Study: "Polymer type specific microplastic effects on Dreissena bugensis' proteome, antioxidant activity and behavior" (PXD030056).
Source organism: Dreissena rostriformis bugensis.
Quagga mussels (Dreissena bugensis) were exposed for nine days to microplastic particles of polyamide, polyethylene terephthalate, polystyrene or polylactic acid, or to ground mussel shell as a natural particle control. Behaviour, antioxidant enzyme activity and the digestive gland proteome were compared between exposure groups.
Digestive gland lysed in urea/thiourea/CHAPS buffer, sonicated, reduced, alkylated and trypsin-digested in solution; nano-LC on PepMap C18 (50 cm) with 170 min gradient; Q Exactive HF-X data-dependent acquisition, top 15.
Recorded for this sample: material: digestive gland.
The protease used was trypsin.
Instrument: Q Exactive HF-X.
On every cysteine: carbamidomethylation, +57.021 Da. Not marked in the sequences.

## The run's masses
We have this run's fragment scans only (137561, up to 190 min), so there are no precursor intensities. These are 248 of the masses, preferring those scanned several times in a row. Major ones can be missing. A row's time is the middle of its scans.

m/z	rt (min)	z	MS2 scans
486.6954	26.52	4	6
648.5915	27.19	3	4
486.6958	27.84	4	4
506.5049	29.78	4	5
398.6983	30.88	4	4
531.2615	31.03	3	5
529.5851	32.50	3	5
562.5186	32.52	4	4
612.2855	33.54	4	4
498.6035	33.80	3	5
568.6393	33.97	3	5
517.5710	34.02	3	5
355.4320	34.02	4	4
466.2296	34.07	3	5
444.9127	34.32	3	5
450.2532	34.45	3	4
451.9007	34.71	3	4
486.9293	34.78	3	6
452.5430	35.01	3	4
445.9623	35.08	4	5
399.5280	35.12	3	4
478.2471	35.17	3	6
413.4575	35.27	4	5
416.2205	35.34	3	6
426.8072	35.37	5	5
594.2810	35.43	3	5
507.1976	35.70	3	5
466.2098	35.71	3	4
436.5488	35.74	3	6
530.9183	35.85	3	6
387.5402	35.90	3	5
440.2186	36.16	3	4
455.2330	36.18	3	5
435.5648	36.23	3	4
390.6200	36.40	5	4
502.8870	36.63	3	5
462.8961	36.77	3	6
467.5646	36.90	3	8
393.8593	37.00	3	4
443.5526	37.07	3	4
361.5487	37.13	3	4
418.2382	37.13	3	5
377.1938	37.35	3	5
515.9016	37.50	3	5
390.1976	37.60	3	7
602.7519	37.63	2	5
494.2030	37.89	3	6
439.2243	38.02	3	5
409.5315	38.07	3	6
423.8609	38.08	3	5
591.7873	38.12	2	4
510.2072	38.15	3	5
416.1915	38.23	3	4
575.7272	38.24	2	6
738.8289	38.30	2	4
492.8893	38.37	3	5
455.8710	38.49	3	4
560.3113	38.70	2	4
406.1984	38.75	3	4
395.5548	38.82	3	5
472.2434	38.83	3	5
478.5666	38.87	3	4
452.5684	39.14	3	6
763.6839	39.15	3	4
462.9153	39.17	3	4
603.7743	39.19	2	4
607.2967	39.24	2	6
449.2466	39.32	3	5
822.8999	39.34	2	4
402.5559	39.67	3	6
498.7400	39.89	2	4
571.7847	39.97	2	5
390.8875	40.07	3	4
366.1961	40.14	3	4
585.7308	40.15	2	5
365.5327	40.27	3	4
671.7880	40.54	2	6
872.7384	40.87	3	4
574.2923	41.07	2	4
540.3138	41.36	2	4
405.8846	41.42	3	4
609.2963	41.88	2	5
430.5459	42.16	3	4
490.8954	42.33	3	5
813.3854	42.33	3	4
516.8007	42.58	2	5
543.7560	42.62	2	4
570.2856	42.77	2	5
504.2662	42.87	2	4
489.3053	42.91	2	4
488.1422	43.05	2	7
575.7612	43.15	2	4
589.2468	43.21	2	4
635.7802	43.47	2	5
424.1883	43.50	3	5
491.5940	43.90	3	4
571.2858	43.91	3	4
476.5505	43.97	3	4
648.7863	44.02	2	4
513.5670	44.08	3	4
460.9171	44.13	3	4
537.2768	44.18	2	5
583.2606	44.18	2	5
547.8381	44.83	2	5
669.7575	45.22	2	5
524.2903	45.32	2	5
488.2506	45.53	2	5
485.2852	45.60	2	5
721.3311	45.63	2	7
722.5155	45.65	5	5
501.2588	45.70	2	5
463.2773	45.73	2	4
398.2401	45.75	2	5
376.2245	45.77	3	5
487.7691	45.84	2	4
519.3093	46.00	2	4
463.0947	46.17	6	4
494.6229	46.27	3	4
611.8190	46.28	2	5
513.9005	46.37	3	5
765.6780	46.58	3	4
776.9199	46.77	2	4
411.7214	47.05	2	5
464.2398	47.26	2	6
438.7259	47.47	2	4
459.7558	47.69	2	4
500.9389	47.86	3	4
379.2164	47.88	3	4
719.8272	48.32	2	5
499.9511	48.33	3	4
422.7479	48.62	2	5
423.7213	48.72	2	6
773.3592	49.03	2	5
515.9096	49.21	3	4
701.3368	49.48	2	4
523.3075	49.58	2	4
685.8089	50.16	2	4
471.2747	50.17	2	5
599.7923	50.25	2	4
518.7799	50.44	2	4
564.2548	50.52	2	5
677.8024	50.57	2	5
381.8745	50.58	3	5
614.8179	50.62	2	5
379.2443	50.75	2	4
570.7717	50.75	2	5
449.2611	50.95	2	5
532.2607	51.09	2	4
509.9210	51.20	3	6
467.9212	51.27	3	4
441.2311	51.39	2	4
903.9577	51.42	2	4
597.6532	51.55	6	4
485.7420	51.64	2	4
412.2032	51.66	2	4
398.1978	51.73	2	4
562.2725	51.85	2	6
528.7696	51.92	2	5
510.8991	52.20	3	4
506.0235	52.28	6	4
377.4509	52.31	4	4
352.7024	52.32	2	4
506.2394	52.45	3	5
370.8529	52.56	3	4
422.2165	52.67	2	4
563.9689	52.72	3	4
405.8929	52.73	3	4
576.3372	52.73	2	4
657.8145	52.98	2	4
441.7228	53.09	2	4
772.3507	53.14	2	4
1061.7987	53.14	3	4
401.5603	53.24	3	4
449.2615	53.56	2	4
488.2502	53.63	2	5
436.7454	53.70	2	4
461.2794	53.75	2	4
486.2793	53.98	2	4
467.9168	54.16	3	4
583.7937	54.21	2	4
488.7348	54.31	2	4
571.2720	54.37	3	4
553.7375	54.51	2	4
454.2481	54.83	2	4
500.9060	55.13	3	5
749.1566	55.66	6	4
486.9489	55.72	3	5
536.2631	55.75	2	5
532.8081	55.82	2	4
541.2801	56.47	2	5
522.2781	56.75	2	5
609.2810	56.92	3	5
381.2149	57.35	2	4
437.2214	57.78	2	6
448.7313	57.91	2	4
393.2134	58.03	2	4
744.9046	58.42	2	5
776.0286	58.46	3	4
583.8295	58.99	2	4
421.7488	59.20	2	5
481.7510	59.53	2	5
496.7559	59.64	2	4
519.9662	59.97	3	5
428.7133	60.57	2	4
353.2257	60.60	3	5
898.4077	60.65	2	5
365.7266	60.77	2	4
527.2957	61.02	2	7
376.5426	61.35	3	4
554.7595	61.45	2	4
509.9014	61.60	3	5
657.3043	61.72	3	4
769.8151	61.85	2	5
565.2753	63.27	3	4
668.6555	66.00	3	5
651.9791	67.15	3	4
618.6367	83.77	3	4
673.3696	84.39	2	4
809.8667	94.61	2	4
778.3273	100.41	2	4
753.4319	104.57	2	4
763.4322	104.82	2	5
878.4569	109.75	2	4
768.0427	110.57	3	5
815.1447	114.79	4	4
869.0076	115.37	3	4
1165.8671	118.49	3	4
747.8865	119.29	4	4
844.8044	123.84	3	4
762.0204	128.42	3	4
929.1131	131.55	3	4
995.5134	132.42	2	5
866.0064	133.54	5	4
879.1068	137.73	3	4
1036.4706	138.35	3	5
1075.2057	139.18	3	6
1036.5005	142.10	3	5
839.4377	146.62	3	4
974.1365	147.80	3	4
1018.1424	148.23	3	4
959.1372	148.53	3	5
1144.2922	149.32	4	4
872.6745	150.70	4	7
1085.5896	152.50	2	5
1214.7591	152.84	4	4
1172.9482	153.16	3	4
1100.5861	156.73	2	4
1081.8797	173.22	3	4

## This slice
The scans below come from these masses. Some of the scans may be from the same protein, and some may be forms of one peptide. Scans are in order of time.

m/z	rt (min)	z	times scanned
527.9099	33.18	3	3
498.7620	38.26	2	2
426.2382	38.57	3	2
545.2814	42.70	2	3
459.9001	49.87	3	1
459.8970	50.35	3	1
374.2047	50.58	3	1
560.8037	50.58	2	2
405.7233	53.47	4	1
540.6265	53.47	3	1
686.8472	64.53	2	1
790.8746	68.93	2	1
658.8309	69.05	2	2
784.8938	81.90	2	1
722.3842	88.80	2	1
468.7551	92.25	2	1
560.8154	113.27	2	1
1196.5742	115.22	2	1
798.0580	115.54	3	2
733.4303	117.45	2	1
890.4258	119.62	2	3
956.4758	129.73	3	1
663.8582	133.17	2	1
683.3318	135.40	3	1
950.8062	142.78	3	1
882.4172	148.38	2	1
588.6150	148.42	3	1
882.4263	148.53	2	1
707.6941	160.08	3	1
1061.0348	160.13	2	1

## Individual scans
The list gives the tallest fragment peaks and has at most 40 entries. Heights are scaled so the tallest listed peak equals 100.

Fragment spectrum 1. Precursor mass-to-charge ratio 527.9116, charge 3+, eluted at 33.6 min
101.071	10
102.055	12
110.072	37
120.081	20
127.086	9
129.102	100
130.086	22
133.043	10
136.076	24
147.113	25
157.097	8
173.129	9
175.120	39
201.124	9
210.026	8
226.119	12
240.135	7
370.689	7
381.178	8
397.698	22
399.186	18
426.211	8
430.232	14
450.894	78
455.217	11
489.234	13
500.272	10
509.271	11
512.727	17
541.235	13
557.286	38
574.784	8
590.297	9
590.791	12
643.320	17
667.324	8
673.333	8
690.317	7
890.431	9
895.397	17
Candidate peptides: {"DDGPPRRDDGPPMR as its M+1 isotope": 0.70, "something else": 0.30}
Peak annotations:
y1: 175.120
b7++: 397.698
y12+++: 450.894
b8++: 455.217
y13+++: 489.234
y4: 500.272
b9++: 512.727
b10++: 541.235
y5: 557.286
y10-NH3++: 590.297
y12-NH3++: 667.324

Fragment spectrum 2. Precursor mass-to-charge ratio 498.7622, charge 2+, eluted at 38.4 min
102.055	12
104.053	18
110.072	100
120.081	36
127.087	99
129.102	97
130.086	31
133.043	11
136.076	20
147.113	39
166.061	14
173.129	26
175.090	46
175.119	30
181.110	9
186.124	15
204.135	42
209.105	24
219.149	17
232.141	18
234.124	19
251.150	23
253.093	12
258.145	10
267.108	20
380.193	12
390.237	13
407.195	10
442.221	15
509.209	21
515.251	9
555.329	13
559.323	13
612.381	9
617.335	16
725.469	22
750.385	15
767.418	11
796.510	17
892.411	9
Candidate peptides: {"IHEPIMEK": 0.95}
Peak annotations:
imm(E): 102.055
imm(M): 104.053
imm(H): 110.072
y1-H2O: 129.102
y1-NH3: 130.086
y1: 147.113
b2: 251.150
y2-H2O: 258.145
b3: 380.193
y3: 407.195
y7++: 442.221
y5: 617.335

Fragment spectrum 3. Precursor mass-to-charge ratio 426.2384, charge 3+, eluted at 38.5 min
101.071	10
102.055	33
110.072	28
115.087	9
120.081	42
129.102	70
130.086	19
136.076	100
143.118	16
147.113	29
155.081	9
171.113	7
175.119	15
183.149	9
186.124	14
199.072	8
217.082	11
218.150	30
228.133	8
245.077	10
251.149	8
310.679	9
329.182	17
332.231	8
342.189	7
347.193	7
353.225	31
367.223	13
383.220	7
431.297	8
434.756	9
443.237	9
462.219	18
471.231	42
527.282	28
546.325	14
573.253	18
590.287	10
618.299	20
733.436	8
Candidate peptides: {"RANEFIDVGKK": 0.99}
Peak annotations:
imm(E): 102.055
imm(F): 120.081
y1-H2O: 129.102
y1-NH3: 130.086
y1: 147.113
y3: 332.231
b3: 342.189
y4: 431.297
a4: 443.237
b4: 471.231
y5: 546.325
b5: 618.299

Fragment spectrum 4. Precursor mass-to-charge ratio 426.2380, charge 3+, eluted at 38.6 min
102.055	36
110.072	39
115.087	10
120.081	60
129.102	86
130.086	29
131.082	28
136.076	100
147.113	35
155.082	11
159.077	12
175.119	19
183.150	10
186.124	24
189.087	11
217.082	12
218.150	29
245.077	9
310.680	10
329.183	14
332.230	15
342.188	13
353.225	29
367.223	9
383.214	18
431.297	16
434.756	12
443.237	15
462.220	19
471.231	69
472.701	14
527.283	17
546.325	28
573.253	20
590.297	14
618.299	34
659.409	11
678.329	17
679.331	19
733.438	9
The same precursor as scan 3 and at about the same time. The peaks in common include scan 3's b3, b4, b5, y1, y3, y4 and y5.
Candidate peptides: {"RANEFIDVGKK": 0.99}
Peak annotations:
imm(E): 102.055
imm(F): 120.081
y1-H2O: 129.102
y1-NH3: 130.086
y1: 147.113
y3: 332.230
b3: 342.188
y4: 431.297
a4: 443.237
b4: 471.231
y5: 546.325
b5: 618.299
y6: 659.409

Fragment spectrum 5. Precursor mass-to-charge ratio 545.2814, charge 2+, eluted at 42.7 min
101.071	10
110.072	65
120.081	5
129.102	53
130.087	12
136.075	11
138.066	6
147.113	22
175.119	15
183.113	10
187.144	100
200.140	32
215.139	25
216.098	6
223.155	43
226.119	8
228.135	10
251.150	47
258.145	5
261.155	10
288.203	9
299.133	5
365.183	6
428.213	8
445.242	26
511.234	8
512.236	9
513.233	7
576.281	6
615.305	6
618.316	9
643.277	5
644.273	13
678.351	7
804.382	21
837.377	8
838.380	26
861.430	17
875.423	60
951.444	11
Candidate peptides: {"NLSQEELQK as its M+1 isotope": 0.45, "something else": 0.55}
Peak annotations:
imm(Q): 101.071
y1-H2O: 129.102
y1-NH3: 130.087
y1: 147.113
a2: 200.140
b2: 228.135
y2-NH3: 258.145
y7: 861.430

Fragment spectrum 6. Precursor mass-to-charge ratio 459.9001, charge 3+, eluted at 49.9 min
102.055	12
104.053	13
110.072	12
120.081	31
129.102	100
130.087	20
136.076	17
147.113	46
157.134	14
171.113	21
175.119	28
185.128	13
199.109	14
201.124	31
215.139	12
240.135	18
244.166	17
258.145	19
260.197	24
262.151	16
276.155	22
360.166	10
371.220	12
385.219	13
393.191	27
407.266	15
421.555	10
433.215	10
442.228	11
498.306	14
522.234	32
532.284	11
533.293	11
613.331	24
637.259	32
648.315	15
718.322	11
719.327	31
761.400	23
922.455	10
Candidate peptides: {"DIRLDKDEMSR": 0.99}
Peak annotations:
imm(E): 102.055
imm(M): 104.053
y1: 175.119
a2: 201.124
y2: 262.151
b6++: 371.220
b3: 385.219
y3: 393.191
y10+++: 421.555
b4: 498.306
y4: 522.234
b5: 613.331
y5: 637.259

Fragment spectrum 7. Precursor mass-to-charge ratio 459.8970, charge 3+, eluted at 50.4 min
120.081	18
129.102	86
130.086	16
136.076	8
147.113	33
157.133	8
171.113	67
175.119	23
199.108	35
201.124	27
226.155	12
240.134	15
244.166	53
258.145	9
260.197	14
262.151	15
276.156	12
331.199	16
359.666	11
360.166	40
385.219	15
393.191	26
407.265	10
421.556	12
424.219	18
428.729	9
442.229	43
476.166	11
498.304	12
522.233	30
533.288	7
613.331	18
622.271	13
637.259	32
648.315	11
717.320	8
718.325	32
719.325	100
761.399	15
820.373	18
The same precursor as scan 6 and at about the same time. Shared peaks include that scan's b4, b5, y1, y2, y3, y4, y5 and y10+++.
Candidate peptides: {"DIRLDKDEMSR": 0.99}
Peak annotations:
y1: 175.119
a2: 201.124
y2: 262.151
b3: 385.219
y3: 393.191
y10+++: 421.556
b7++: 428.729
b4: 498.304
y4: 522.233
b5: 613.331
y5: 637.259

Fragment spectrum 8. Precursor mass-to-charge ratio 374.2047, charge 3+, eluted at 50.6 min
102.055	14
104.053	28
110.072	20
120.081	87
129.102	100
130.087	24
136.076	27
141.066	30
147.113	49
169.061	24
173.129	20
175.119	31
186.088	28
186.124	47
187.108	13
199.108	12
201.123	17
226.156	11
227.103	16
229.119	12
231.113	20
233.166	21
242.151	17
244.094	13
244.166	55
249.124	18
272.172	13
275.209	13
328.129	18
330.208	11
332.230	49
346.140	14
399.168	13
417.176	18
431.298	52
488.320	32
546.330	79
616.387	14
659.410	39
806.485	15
Compared with scan 4, this peptide measures about 156.10 Da lighter. Recurring here: scan 4's y1, y3, y4, y5 and y6. Shifted by that mass: scan 4's b3 to 186.088 (b2 here).
Candidate peptides: {"ANEFIDVGKK": 0.99}
Peak annotations:
imm(E): 102.055
imm(F): 120.081
y1-H2O: 129.102
y1-NH3: 130.087
y1: 147.113
b2-NH3: 169.061
b2: 186.088
internal GK: 186.124
internal ID-CO: 201.123
internal ID: 229.119
internal NE: 244.094
y2: 275.209
y6++: 330.208
y3: 332.230
y4: 431.298
y5: 546.330
y6: 659.410
y7: 806.485

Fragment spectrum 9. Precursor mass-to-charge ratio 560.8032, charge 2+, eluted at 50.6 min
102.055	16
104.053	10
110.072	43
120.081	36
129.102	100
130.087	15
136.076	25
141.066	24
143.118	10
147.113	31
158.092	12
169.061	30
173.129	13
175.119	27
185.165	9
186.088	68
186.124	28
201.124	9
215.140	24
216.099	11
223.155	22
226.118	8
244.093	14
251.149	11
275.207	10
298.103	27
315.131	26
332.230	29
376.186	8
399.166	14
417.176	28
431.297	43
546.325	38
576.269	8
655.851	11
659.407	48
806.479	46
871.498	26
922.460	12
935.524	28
Same neutral mass as scan 8, in a different charge state and at about the same time. The peaks in common include that scan's b2, y1, y2, y3, y4, y5, y6 and y7.
Candidate peptides: {"ANEFIDVGKK": 0.99}
Peak annotations:
imm(E): 102.055
imm(F): 120.081
y1-H2O: 129.102
y1-NH3: 130.087
y1: 147.113
a2: 158.092
b2-NH3: 169.061
b2: 186.088
internal GK: 186.124
internal NE-CO: 216.099
internal NE: 244.093
y2: 275.207
b3-NH3: 298.103
b3: 315.131
y3: 332.230
internal FID: 376.186
y4: 431.297
y5: 546.325
y6: 659.407
y7: 806.479
y8: 935.524

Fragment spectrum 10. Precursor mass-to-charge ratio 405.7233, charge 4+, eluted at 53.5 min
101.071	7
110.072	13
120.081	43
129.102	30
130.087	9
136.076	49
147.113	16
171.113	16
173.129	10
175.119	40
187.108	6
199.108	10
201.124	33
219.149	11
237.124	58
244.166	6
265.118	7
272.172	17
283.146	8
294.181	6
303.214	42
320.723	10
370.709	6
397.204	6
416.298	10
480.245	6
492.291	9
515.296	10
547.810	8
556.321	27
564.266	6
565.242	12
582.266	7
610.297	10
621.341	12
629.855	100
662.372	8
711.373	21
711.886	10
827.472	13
Candidate peptides: {"PTYFQRPENALKR": 0.99}
Peak annotations:
imm(Q): 101.071
imm(F): 120.081
imm(Y): 136.076
a2: 171.113
y1: 175.119
b2: 199.108
internal TY-CO: 237.124
internal TY: 265.118
y2: 303.214
b6++: 397.204
y3: 416.298
y8++: 492.291
y9-NH3++: 547.810
y9++: 556.321
y10-NH3++: 621.341
y10++: 629.855
y7: 827.472

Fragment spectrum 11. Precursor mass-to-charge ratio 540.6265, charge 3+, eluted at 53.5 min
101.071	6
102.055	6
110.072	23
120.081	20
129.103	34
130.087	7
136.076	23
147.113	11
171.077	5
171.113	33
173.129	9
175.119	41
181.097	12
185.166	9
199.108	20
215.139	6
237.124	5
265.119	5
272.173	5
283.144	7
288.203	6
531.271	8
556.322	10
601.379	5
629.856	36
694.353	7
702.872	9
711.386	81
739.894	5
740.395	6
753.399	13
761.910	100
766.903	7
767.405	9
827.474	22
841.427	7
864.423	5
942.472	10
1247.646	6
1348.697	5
Same neutral mass as scan 10, in a different charge state and at about the same time. Shared peaks include that scan's b2, y1, y7, y9++ and y10++.
Candidate peptides: {"PTYFQRPENALKR": 0.99}
Peak annotations:
imm(Q): 101.071
imm(E): 102.055
imm(F): 120.081
imm(Y): 136.076
a2: 171.113
y1: 175.119
b2-H2O: 181.097
b2: 199.108
internal TY-CO: 237.124
internal TY: 265.119
y9++: 556.322
y5: 601.379
y10++: 629.856
y11-NH3++: 702.872
y11++: 711.386
y12-NH3++: 753.399
y12++: 761.910
y7: 827.474

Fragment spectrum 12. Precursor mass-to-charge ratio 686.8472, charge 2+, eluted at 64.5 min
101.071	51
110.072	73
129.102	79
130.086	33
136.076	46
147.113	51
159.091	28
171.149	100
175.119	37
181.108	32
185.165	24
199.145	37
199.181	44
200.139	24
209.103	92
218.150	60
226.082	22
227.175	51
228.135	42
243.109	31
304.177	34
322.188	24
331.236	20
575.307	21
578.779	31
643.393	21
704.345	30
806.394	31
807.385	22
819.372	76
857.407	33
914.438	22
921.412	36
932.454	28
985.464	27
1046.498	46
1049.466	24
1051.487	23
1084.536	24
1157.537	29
Candidate peptides: {"VVQNIDEEDLAK": 0.90}
Peak annotations:
imm(Q): 101.071
y1-H2O: 129.102
y1-NH3: 130.086
y1: 147.113
a2: 171.149
b2: 199.145
y2-H2O: 200.139
y2: 218.150
y3: 331.236
y5: 575.307
y10-H2O++: 578.779
y6: 704.345
y7: 819.372
y8-H2O: 914.438
y8: 932.454
y9: 1046.498
y10-NH3: 1157.537

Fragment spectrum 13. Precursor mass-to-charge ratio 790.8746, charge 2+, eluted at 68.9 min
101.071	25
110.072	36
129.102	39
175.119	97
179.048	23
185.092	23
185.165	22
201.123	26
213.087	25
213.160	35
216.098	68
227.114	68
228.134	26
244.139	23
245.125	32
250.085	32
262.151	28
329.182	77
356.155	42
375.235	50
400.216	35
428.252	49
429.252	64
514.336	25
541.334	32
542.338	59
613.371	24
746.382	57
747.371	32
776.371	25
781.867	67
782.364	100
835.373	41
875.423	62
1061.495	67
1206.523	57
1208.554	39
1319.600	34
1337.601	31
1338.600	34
Candidate peptides: {"SREFWENQEISR": 0.99}
Peak annotations:
imm(Q): 101.071
y1: 175.119
internal IS: 201.123
b2-NH3: 227.114
b2: 244.139
y2-NH3: 245.125
y2: 262.151
b3-NH3: 356.155
y3: 375.235
y6: 746.382
y11++: 747.371
p-H2O++: 781.867
p-NH3++: 782.364
b6: 835.373
y7: 875.423
y8: 1061.495
b9: 1206.523
y9: 1208.554
b10: 1319.600
y10: 1337.601
y10 M+1: 1338.600

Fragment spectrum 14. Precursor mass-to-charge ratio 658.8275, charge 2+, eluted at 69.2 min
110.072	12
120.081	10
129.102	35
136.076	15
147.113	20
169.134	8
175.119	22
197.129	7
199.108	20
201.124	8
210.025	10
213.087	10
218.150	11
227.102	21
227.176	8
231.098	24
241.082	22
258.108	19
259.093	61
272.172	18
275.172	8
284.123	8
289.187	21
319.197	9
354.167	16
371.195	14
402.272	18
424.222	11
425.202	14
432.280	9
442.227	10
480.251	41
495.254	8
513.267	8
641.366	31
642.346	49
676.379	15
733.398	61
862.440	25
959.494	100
Candidate peptides: {"EEVPEGPYIQR": 0.99}
Peak annotations:
imm(Y): 136.076
internal VP-CO: 169.134
y1: 175.119
internal VP: 197.129
internal PE-CO: 199.108
internal PE: 227.102
a2: 231.098
b2-H2O: 241.082
b2: 259.093
internal PEG: 284.123
y8++: 480.251
y5: 676.379
y6: 733.398
y7: 862.440
y8: 959.494

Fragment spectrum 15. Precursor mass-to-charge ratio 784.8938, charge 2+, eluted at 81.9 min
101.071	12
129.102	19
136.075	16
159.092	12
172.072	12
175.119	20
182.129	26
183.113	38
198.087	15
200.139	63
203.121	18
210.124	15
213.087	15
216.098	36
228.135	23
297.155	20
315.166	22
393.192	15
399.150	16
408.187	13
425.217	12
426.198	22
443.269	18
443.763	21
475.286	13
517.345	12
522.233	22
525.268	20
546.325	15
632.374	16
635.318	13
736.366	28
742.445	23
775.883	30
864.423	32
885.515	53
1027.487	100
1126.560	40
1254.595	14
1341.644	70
Candidate peptides: {"QVSQVYQTIEMSR": 0.99}
Peak annotations:
a1: 101.071
imm(Y): 136.075
y1: 175.119
internal SQ-H2O: 198.087
a2: 200.139
b2-H2O: 210.124
internal SQ: 216.098
b2: 228.135
b3-H2O: 297.155
b3: 315.166
y3: 393.192
b4-H2O: 425.217
b4-NH3: 426.198
y4: 522.233
b5-NH3: 525.268
y5: 635.318
y6: 736.366
p-H2O++: 775.883
y7: 864.423
y8: 1027.487
y9: 1126.560
y11: 1341.644

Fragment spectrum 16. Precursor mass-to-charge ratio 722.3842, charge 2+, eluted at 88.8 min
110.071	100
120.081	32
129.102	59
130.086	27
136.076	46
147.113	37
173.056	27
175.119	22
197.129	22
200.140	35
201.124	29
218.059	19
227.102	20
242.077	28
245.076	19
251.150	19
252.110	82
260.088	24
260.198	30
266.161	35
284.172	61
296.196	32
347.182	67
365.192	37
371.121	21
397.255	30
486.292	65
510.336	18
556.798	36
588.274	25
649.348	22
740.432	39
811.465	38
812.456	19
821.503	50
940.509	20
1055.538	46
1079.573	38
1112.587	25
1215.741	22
Candidate peptides: {"HNIPSFVYPELK": 0.99}
Peak annotations:
imm(H): 110.071
imm(F): 120.081
y1-H2O: 129.102
y1-NH3: 130.086
imm(Y): 136.076
y1: 147.113
internal PE: 227.102
b2: 252.110
y2: 260.198
b3-H2O: 347.182
b3: 365.192
y4: 486.292
y5: 649.348
b9: 1055.538
y9: 1079.573

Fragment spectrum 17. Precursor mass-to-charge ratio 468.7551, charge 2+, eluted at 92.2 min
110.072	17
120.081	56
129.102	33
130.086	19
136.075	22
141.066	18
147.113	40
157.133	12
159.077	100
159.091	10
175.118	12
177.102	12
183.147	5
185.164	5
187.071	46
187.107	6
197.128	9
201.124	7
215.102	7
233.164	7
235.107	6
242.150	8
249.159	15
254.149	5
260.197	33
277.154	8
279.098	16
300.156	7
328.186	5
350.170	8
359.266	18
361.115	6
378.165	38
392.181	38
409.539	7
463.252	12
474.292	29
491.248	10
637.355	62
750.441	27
Candidate peptides: {"DALYDVIK": 0.99}
Peak annotations:
y1-H2O: 129.102
y1-NH3: 130.086
imm(Y): 136.075
y1: 147.113
a2: 159.077
b2: 187.071
internal DV-CO: 187.107
internal DV: 215.102
internal LY-CO: 249.159
y2: 260.197
internal LY: 277.154
internal YD: 279.098
b3: 300.156
internal DVI: 328.186
y3: 359.266
internal YDV: 378.165
internal LYD: 392.181
y4: 474.292
internal LYDV: 491.248
y5: 637.355
y6: 750.441

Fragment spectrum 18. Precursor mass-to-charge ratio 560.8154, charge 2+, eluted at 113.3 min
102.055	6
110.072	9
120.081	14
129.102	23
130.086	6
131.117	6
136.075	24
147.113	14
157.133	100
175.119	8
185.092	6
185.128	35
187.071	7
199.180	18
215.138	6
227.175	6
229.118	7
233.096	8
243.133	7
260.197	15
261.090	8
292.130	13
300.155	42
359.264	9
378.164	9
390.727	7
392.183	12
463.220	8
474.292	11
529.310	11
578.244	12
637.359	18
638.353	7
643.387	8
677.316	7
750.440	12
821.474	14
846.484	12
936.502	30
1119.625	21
Against scan 17, this peptide measures about 184.12 Da heavier. Recurring here: scan 17's y1, y2, y3, y4, y5 and y6.
Candidate peptides: {"ALDALYDVIK": 0.99}
Peak annotations:
y1-H2O: 129.102
y1-NH3: 130.086
imm(Y): 136.075
y1: 147.113
a2: 157.133
b2: 185.128
internal DA: 187.071
internal LD: 229.118
y2: 260.197
b3: 300.155
y3: 359.264
internal YDV: 378.164
internal LYD: 392.183
internal DALY: 463.220
y4: 474.292
y5: 637.359
y6: 750.440
y7: 821.474
y8: 936.502

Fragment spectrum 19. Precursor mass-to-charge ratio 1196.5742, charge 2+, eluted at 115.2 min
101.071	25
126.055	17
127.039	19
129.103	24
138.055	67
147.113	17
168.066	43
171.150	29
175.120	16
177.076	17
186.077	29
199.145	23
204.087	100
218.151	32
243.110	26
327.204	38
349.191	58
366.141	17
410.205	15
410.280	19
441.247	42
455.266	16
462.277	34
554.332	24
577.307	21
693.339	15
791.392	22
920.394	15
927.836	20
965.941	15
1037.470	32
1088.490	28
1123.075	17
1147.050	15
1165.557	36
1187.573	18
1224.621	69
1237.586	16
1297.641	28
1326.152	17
Candidate peptides: {"VVQNIDEEDLAKMDVDDIMAK as its M+1 isotope": 0.99}
Peak annotations:
imm(Q): 101.071
y1-H2O: 129.103
y1: 147.113
a2: 171.150
b2: 199.145
y2: 218.151
internal QN: 243.110
b3: 327.204
y3: 349.191
b4: 441.247
internal VQNI: 455.266
y4: 462.277
b5: 554.332
y5: 577.307
y7: 791.392
y9: 1037.470
y19-NH3++: 1088.490
y10: 1165.557
p-NH3++: 1187.573

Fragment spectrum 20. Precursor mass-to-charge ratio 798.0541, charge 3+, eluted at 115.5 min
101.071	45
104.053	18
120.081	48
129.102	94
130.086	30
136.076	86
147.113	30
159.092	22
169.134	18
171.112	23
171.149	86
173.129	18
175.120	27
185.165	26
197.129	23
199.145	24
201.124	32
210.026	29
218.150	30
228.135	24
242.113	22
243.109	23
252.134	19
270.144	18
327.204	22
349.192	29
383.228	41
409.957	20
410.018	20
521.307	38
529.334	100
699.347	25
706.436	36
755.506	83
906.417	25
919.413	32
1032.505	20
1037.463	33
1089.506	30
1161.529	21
Candidate peptides: {"VVQNIDEEDLAKMDVDDIMAK as its M+1 isotope": 0.90}
Peak annotations:
imm(Q): 101.071
imm(M): 104.053
y1-H2O: 129.102
y1-NH3: 130.086
y1: 147.113
a2: 171.149
b2: 199.145
y2-NH3: 201.124
y2: 218.150
b3: 327.204
y3: 349.192
y8: 906.417
y16++: 919.413
y9: 1037.463

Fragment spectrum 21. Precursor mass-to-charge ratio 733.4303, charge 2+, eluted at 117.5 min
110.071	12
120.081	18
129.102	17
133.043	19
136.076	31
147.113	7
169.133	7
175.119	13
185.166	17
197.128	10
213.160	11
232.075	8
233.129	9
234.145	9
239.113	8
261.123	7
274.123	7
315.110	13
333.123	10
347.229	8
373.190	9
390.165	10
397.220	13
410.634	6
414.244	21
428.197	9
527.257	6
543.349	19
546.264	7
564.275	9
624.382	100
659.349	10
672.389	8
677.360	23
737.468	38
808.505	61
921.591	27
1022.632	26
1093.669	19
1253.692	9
Candidate peptides: {"VLCATLAIPIPAAR": 0.99}
Peak annotations:
imm(C(cam)): 133.043
y1: 175.119
a2: 185.166
b2: 213.160
internal CA: 232.075
internal LC: 274.123
internal CAT-H2O: 315.110
internal CAT: 333.123
b3: 373.190
y4-NH3: 397.220
y4: 414.244
b5-H2O: 527.257
y6: 624.382
y7: 737.468
y8: 808.505
y9: 921.591
y10: 1022.632
y11: 1093.669
y12: 1253.692

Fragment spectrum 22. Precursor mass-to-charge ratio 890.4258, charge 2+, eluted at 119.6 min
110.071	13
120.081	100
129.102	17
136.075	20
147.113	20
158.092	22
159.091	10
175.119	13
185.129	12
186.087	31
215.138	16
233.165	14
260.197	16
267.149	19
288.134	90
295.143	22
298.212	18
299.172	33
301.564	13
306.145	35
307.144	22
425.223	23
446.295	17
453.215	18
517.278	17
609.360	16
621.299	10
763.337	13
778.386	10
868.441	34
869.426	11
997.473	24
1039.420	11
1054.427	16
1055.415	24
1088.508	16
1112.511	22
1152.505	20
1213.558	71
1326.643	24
Candidate peptides: {"GTFFITDEGSDYSVIK as its M+1 isotope": 0.90}
Peak annotations:
imm(F): 120.081
y1-H2O: 129.102
imm(Y): 136.075
y1: 147.113
internal IT: 215.138
y2: 260.197
internal FF-CO: 267.149
b3-H2O: 288.134
internal FF: 295.143
b3: 306.145
y4: 446.295
b4: 453.215
y5: 609.360
y8: 868.441
y10: 1112.511
y11: 1213.558
y12: 1326.643

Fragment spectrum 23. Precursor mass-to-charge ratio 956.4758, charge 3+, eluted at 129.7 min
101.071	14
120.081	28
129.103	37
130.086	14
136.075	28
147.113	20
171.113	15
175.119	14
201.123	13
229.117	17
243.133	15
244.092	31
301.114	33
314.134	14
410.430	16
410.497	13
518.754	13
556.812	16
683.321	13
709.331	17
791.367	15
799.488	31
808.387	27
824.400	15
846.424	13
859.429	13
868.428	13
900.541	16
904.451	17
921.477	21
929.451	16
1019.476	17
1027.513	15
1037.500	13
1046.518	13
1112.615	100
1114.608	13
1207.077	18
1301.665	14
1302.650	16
Candidate peptides: {"QESHQVVIDVDDLEM(+15.99)PDTPESLLLK as its M+1 isotope": 0.90}
Peak annotations:
a1: 101.071
y1-H2O: 129.103
y1-NH3: 130.086
y1: 147.113
internal SL: 201.123
internal ID: 229.117
internal LE: 243.133
internal PDT: 314.134
b9++: 518.754
y10++: 556.812
b12++: 683.321
b6: 709.331
b7-NH3: 791.367
y7: 799.488
b7: 808.387
y8: 900.541
b8-NH3: 904.451
b8: 921.477
b9-NH3: 1019.476
y10: 1112.615

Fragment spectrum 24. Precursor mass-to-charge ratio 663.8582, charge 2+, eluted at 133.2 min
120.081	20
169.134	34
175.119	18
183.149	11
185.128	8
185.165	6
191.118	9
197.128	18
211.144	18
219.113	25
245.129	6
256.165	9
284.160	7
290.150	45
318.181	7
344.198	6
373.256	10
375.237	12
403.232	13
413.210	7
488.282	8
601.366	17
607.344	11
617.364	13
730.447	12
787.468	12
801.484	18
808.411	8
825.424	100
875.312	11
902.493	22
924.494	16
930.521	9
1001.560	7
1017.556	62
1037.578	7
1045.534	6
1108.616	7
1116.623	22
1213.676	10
Candidate peptides: {"FAALVPFATSFR": 0.75, "something else": 0.25}
Peak annotations:
imm(F): 120.081
internal VP-CO: 169.134
y1: 175.119
internal AL: 185.128
a2: 191.118
internal VP: 197.128
b2: 219.113
internal PF: 245.129
internal AAL: 256.165
b3: 290.150
internal VPF: 344.198
a4: 375.237
b4: 403.232
y7: 825.424
y8: 924.494
y9: 1037.578
y10: 1108.616
Likely co-fragmented peptide: IPVSEAISEILR, charge 2, m/z 663.89; its peaks: b2 211.144, y5 617.364, y6 730.447, y7 801.484, y8 930.521, y9 1017.556, y10 1116.623, y11 1213.676

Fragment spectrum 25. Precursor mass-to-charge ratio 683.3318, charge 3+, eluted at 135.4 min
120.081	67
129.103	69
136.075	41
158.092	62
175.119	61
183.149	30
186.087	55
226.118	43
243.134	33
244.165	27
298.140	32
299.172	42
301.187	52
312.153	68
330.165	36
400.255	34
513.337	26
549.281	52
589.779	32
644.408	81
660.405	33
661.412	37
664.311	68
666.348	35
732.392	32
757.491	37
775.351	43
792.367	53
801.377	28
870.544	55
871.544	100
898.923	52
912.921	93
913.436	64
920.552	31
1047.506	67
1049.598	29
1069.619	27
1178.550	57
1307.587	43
Candidate peptides: {"NAIDTLLEMGEETAEKQR": 0.90}
Peak annotations:
a2: 158.092
y1: 175.119
b2: 186.087
b3: 299.172
internal IDT-H2O: 312.153
internal IDT: 330.165
y10++: 589.779
y9: 1047.506
y10: 1178.550
y11: 1307.587

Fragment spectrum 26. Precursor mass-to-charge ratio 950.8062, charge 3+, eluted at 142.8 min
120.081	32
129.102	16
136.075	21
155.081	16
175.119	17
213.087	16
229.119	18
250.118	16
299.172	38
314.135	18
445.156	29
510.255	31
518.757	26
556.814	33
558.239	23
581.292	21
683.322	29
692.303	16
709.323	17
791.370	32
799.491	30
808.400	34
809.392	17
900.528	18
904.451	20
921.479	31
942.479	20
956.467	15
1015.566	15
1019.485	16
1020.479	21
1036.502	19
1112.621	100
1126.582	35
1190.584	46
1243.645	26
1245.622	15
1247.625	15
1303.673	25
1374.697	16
Candidate peptides: {"QESHQVVIDVDDLEMPDTPESLLLK": 0.90}
Peak annotations:
y1-H2O: 129.102
internal PD: 213.087
internal ID: 229.119
internal PDT: 314.135
internal DVDD: 445.156
b9++: 518.757
y10++: 556.814
b12++: 683.322
b6-NH3: 692.303
b6: 709.323
b7-NH3: 791.370
y7: 799.491
b7: 808.400
y8: 900.528
b8-NH3: 904.451
b8: 921.479
y17-H2O++: 956.467
y9: 1015.566
b9-NH3: 1019.485
b9: 1036.502
y10: 1112.621
y11: 1243.645

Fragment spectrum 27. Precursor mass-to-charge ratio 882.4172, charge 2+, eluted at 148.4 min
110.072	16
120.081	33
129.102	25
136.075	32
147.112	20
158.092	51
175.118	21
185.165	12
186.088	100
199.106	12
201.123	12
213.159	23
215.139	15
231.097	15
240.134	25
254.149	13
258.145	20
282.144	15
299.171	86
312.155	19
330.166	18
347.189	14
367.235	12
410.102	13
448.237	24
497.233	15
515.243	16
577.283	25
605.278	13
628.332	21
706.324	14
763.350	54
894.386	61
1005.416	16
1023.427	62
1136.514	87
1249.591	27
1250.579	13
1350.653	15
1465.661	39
Against scan 25, this peptide measures about 284.15 Da lighter. Recurring here: that scan's b2 and b3. Moved by the same mass: that scan's y9 to 763.350 (y7 here), y10 to 894.386 (y8 here), y11 to 1023.427 (y9 here).
Candidate peptides: {"NAIDTLLEMGEETAEK": 0.99}
Peak annotations:
y1-H2O: 129.102
y1: 147.112
a2: 158.092
b2: 186.088
internal TL: 215.139
internal ET: 231.097
y2-H2O: 258.145
b3-NH3: 282.144
b3: 299.171
y3-NH3: 330.166
y3: 347.189
y4: 448.237
b5-H2O: 497.233
b5: 515.243
y5: 577.283
b6: 628.332
y6: 706.324
y7: 763.350
y8: 894.386
y9-H2O: 1005.416
y9: 1023.427
y10: 1136.514
y11: 1249.591
y12: 1350.653
y13: 1465.661

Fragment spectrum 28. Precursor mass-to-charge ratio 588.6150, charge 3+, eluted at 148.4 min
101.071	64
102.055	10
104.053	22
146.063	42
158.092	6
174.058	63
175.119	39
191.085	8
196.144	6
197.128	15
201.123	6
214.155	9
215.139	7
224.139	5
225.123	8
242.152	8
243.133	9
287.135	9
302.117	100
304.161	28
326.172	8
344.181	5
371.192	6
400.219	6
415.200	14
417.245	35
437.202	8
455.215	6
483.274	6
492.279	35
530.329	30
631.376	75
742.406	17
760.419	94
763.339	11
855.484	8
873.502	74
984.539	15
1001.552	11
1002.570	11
Candidate peptides: {"NAIDTLLEMGEETAEK": 0.60, "something else": 0.40}
Peak annotations:
imm(E): 102.055
imm(M): 104.053
a2: 158.092
y7: 763.339

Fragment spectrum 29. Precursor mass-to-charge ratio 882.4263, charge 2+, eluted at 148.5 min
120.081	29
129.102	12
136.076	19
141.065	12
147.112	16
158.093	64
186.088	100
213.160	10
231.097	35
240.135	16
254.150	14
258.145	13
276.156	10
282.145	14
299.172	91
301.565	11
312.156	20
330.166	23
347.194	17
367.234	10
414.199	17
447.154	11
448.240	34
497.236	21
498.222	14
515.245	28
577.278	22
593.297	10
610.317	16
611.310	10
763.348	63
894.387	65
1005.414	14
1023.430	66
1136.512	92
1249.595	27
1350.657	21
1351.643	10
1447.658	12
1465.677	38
The same precursor as scan 27 and at about the same time. Recurring here: scan 27's y5, y7, y8, y9, y10, y11, y12 and y13.
Candidate peptides: {"NAIDTLLEMGEETAEK": 0.99}
Peak annotations:
y1-H2O: 129.102
y1: 147.112
a2: 158.093
b2: 186.088
internal ET: 231.097
y2-H2O: 258.145
y2: 276.156
b3-NH3: 282.145
b3: 299.172
y3-NH3: 330.166
y3: 347.194
b4: 414.199
internal EMGE: 447.154
y4: 448.240
b5-H2O: 497.236
b5-NH3: 498.222
b5: 515.245
y5: 577.278
b6-H2O: 610.317
b6-NH3: 611.310
y7: 763.348
y8: 894.387
y9-H2O: 1005.414
y9: 1023.430
y10: 1136.512
y11: 1249.595
y12: 1350.657
y13-H2O: 1447.658
y13: 1465.677

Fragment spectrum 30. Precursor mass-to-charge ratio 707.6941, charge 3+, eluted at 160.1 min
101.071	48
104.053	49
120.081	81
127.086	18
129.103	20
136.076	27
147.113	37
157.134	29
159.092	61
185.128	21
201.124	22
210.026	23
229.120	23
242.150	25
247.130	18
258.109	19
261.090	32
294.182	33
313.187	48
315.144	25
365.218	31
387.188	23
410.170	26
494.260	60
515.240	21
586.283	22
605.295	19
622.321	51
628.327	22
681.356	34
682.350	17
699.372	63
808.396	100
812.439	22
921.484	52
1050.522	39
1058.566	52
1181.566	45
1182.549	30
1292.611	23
Candidate peptides: {"LAQLDSAIQMELWQEAFK": 0.99}
Peak annotations:
imm(Q): 101.071
imm(M): 104.053
imm(F): 120.081
y1-H2O: 129.103
y1: 147.113
a2: 157.134
imm(W): 159.092
b2: 185.128
internal LD-CO: 201.124
internal LD: 229.120
internal QL: 242.150
internal QE: 258.109
internal ME: 261.090
y2: 294.182
b3: 313.187
internal WQ: 315.144
y3: 365.218
internal LDSA: 387.188
y4: 494.260
y5-NH3: 605.295
y5: 622.321
b6: 628.327
b7-H2O: 681.356
b7: 699.372
y6: 808.396
y7: 921.484
y8: 1050.522
y9: 1181.566
y10-NH3: 1292.611

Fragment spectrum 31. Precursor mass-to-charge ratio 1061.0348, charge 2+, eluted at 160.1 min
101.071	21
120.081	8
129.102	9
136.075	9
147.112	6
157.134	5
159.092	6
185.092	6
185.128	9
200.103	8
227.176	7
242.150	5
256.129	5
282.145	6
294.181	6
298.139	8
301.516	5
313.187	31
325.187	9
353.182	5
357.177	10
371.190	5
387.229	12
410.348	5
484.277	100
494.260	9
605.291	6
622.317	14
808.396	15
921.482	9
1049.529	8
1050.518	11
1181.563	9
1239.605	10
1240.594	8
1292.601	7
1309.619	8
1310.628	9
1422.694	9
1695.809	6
Same neutral mass as scan 30, at another charge and at about the same time. The peaks in common include that scan's y1, y2, y4, y5, y6, y7, y8 and y9.
Candidate peptides: {"LAQLDSAIQMELWQEAFK": 0.99}
Peak annotations:
imm(Q): 101.071
imm(F): 120.081
y1-H2O: 129.102
y1: 147.112
a2: 157.134
imm(W): 159.092
b2: 185.128
y2: 294.181
b3: 313.187
internal QLD: 357.177
y4: 494.260
y5-NH3: 605.291
y5: 622.317
y6: 808.396
y7: 921.482
y8: 1050.518
y9: 1181.563
y10-NH3: 1292.601
y10: 1309.619
y10 M+1: 1310.628
y11: 1422.694
y14: 1695.809

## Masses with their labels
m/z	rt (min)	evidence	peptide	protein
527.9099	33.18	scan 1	DDGPPRRDDGPPMR as its M+1 isotope (uncertain)	Eukaryotic translation initiation factor 3 subunit A (A0A9D4EW33), if the peptide is right
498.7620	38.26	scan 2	IHEPIMEK	Eukaryotic translation initiation factor 3 subunit A (A0A9D4EW33)
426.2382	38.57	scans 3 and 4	RANEFIDVGKK	Eukaryotic translation initiation factor 3 subunit A (A0A9D4EW33)
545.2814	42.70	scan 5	NLSQEELQK as its M+1 isotope (only a guess)	Eukaryotic translation initiation factor 3 subunit A (A0A9D4EW33), if the peptide is right
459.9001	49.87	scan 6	DIRLDKDEMSR	Eukaryotic translation initiation factor 3 subunit A (A0A9D4EW33)
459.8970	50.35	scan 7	DIRLDKDEMSR	Eukaryotic translation initiation factor 3 subunit A (A0A9D4EW33)
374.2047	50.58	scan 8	ANEFIDVGKK	Eukaryotic translation initiation factor 3 subunit A (A0A9D4EW33)
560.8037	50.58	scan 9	ANEFIDVGKK	Eukaryotic translation initiation factor 3 subunit A (A0A9D4EW33)
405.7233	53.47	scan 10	PTYFQRPENALKR	Eukaryotic translation initiation factor 3 subunit A (A0A9D4EW33)
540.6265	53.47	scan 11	PTYFQRPENALKR	Eukaryotic translation initiation factor 3 subunit A (A0A9D4EW33)
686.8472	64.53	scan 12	VVQNIDEEDLAK	Eukaryotic translation initiation factor 3 subunit A (A0A9D4EW33)
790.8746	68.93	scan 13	SREFWENQEISR	Eukaryotic translation initiation factor 3 subunit A (A0A9D4EW33)
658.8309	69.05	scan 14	EEVPEGPYIQR	Eukaryotic translation initiation factor 3 subunit A (A0A9D4EW33)
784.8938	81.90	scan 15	QVSQVYQTIEMSR	Eukaryotic translation initiation factor 3 subunit A (A0A9D4EW33)
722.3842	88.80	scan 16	HNIPSFVYPELK	Eukaryotic translation initiation factor 3 subunit A (A0A9D4EW33)
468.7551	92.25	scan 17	DALYDVIK	Eukaryotic translation initiation factor 3 subunit A (A0A9D4EW33)
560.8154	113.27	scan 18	ALDALYDVIK	Eukaryotic translation initiation factor 3 subunit A (A0A9D4EW33)
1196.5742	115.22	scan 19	VVQNIDEEDLAKMDVDDIMAK as its M+1 isotope	Eukaryotic translation initiation factor 3 subunit A (A0A9D4EW33)
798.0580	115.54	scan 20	VVQNIDEEDLAKMDVDDIMAK as its M+1 isotope	Eukaryotic translation initiation factor 3 subunit A (A0A9D4EW33)
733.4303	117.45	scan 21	VLCATLAIPIPAAR	Eukaryotic translation initiation factor 3 subunit A (A0A9D4EW33)
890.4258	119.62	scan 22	GTFFITDEGSDYSVIK as its M+1 isotope	NodB homology domain-containing protein (A0A9D3YQQ3)
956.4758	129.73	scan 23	QESHQVVIDVDDLEM(+15.99)PDTPESLLLK as its M+1 isotope	Eukaryotic translation initiation factor 3 subunit A (A0A9D4EW33)
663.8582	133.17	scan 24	FAALVPFATSFR (uncertain)	Eukaryotic translation initiation factor 3 subunit A (A0A9D4EW33), if the peptide is right
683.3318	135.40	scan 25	NAIDTLLEMGEETAEKQR	Eukaryotic translation initiation factor 3 subunit A (A0A9D4EW33)
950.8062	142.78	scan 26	QESHQVVIDVDDLEMPDTPESLLLK	Eukaryotic translation initiation factor 3 subunit A (A0A9D4EW33)
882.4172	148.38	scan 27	NAIDTLLEMGEETAEK	Eukaryotic translation initiation factor 3 subunit A (A0A9D4EW33)
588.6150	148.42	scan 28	NAIDTLLEMGEETAEK (uncertain)	Eukaryotic translation initiation factor 3 subunit A (A0A9D4EW33), if the peptide is right
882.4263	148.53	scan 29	NAIDTLLEMGEETAEK	Eukaryotic translation initiation factor 3 subunit A (A0A9D4EW33)
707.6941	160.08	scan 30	LAQLDSAIQMELWQEAFK	Eukaryotic translation initiation factor 3 subunit A (A0A9D4EW33)
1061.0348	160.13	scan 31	LAQLDSAIQMELWQEAFK	Eukaryotic translation initiation factor 3 subunit A (A0A9D4EW33)

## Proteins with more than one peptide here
- Scans 2, 3, 4, 6, 7, 8, 9, 10, 11, 12, 13, 14, 15, 16, 17, 18, 19, 20, 21, 23, 25, 26, 27, 29, 30 and 31: 18 peptides of Eukaryotic translation initiation factor 3 subunit A (DPMN_164992, A0A9D4EW33, Dreissena polymorpha). These scans cover residues 2-24, 27-36, 46-53, 106-130, 234-251, 322-353, 377-388, 438-450, 499-509, 655-675, 724-735 and 1044-1054 of its 1299 residues. Scans 1, 5, 24 and 28 may belong here too.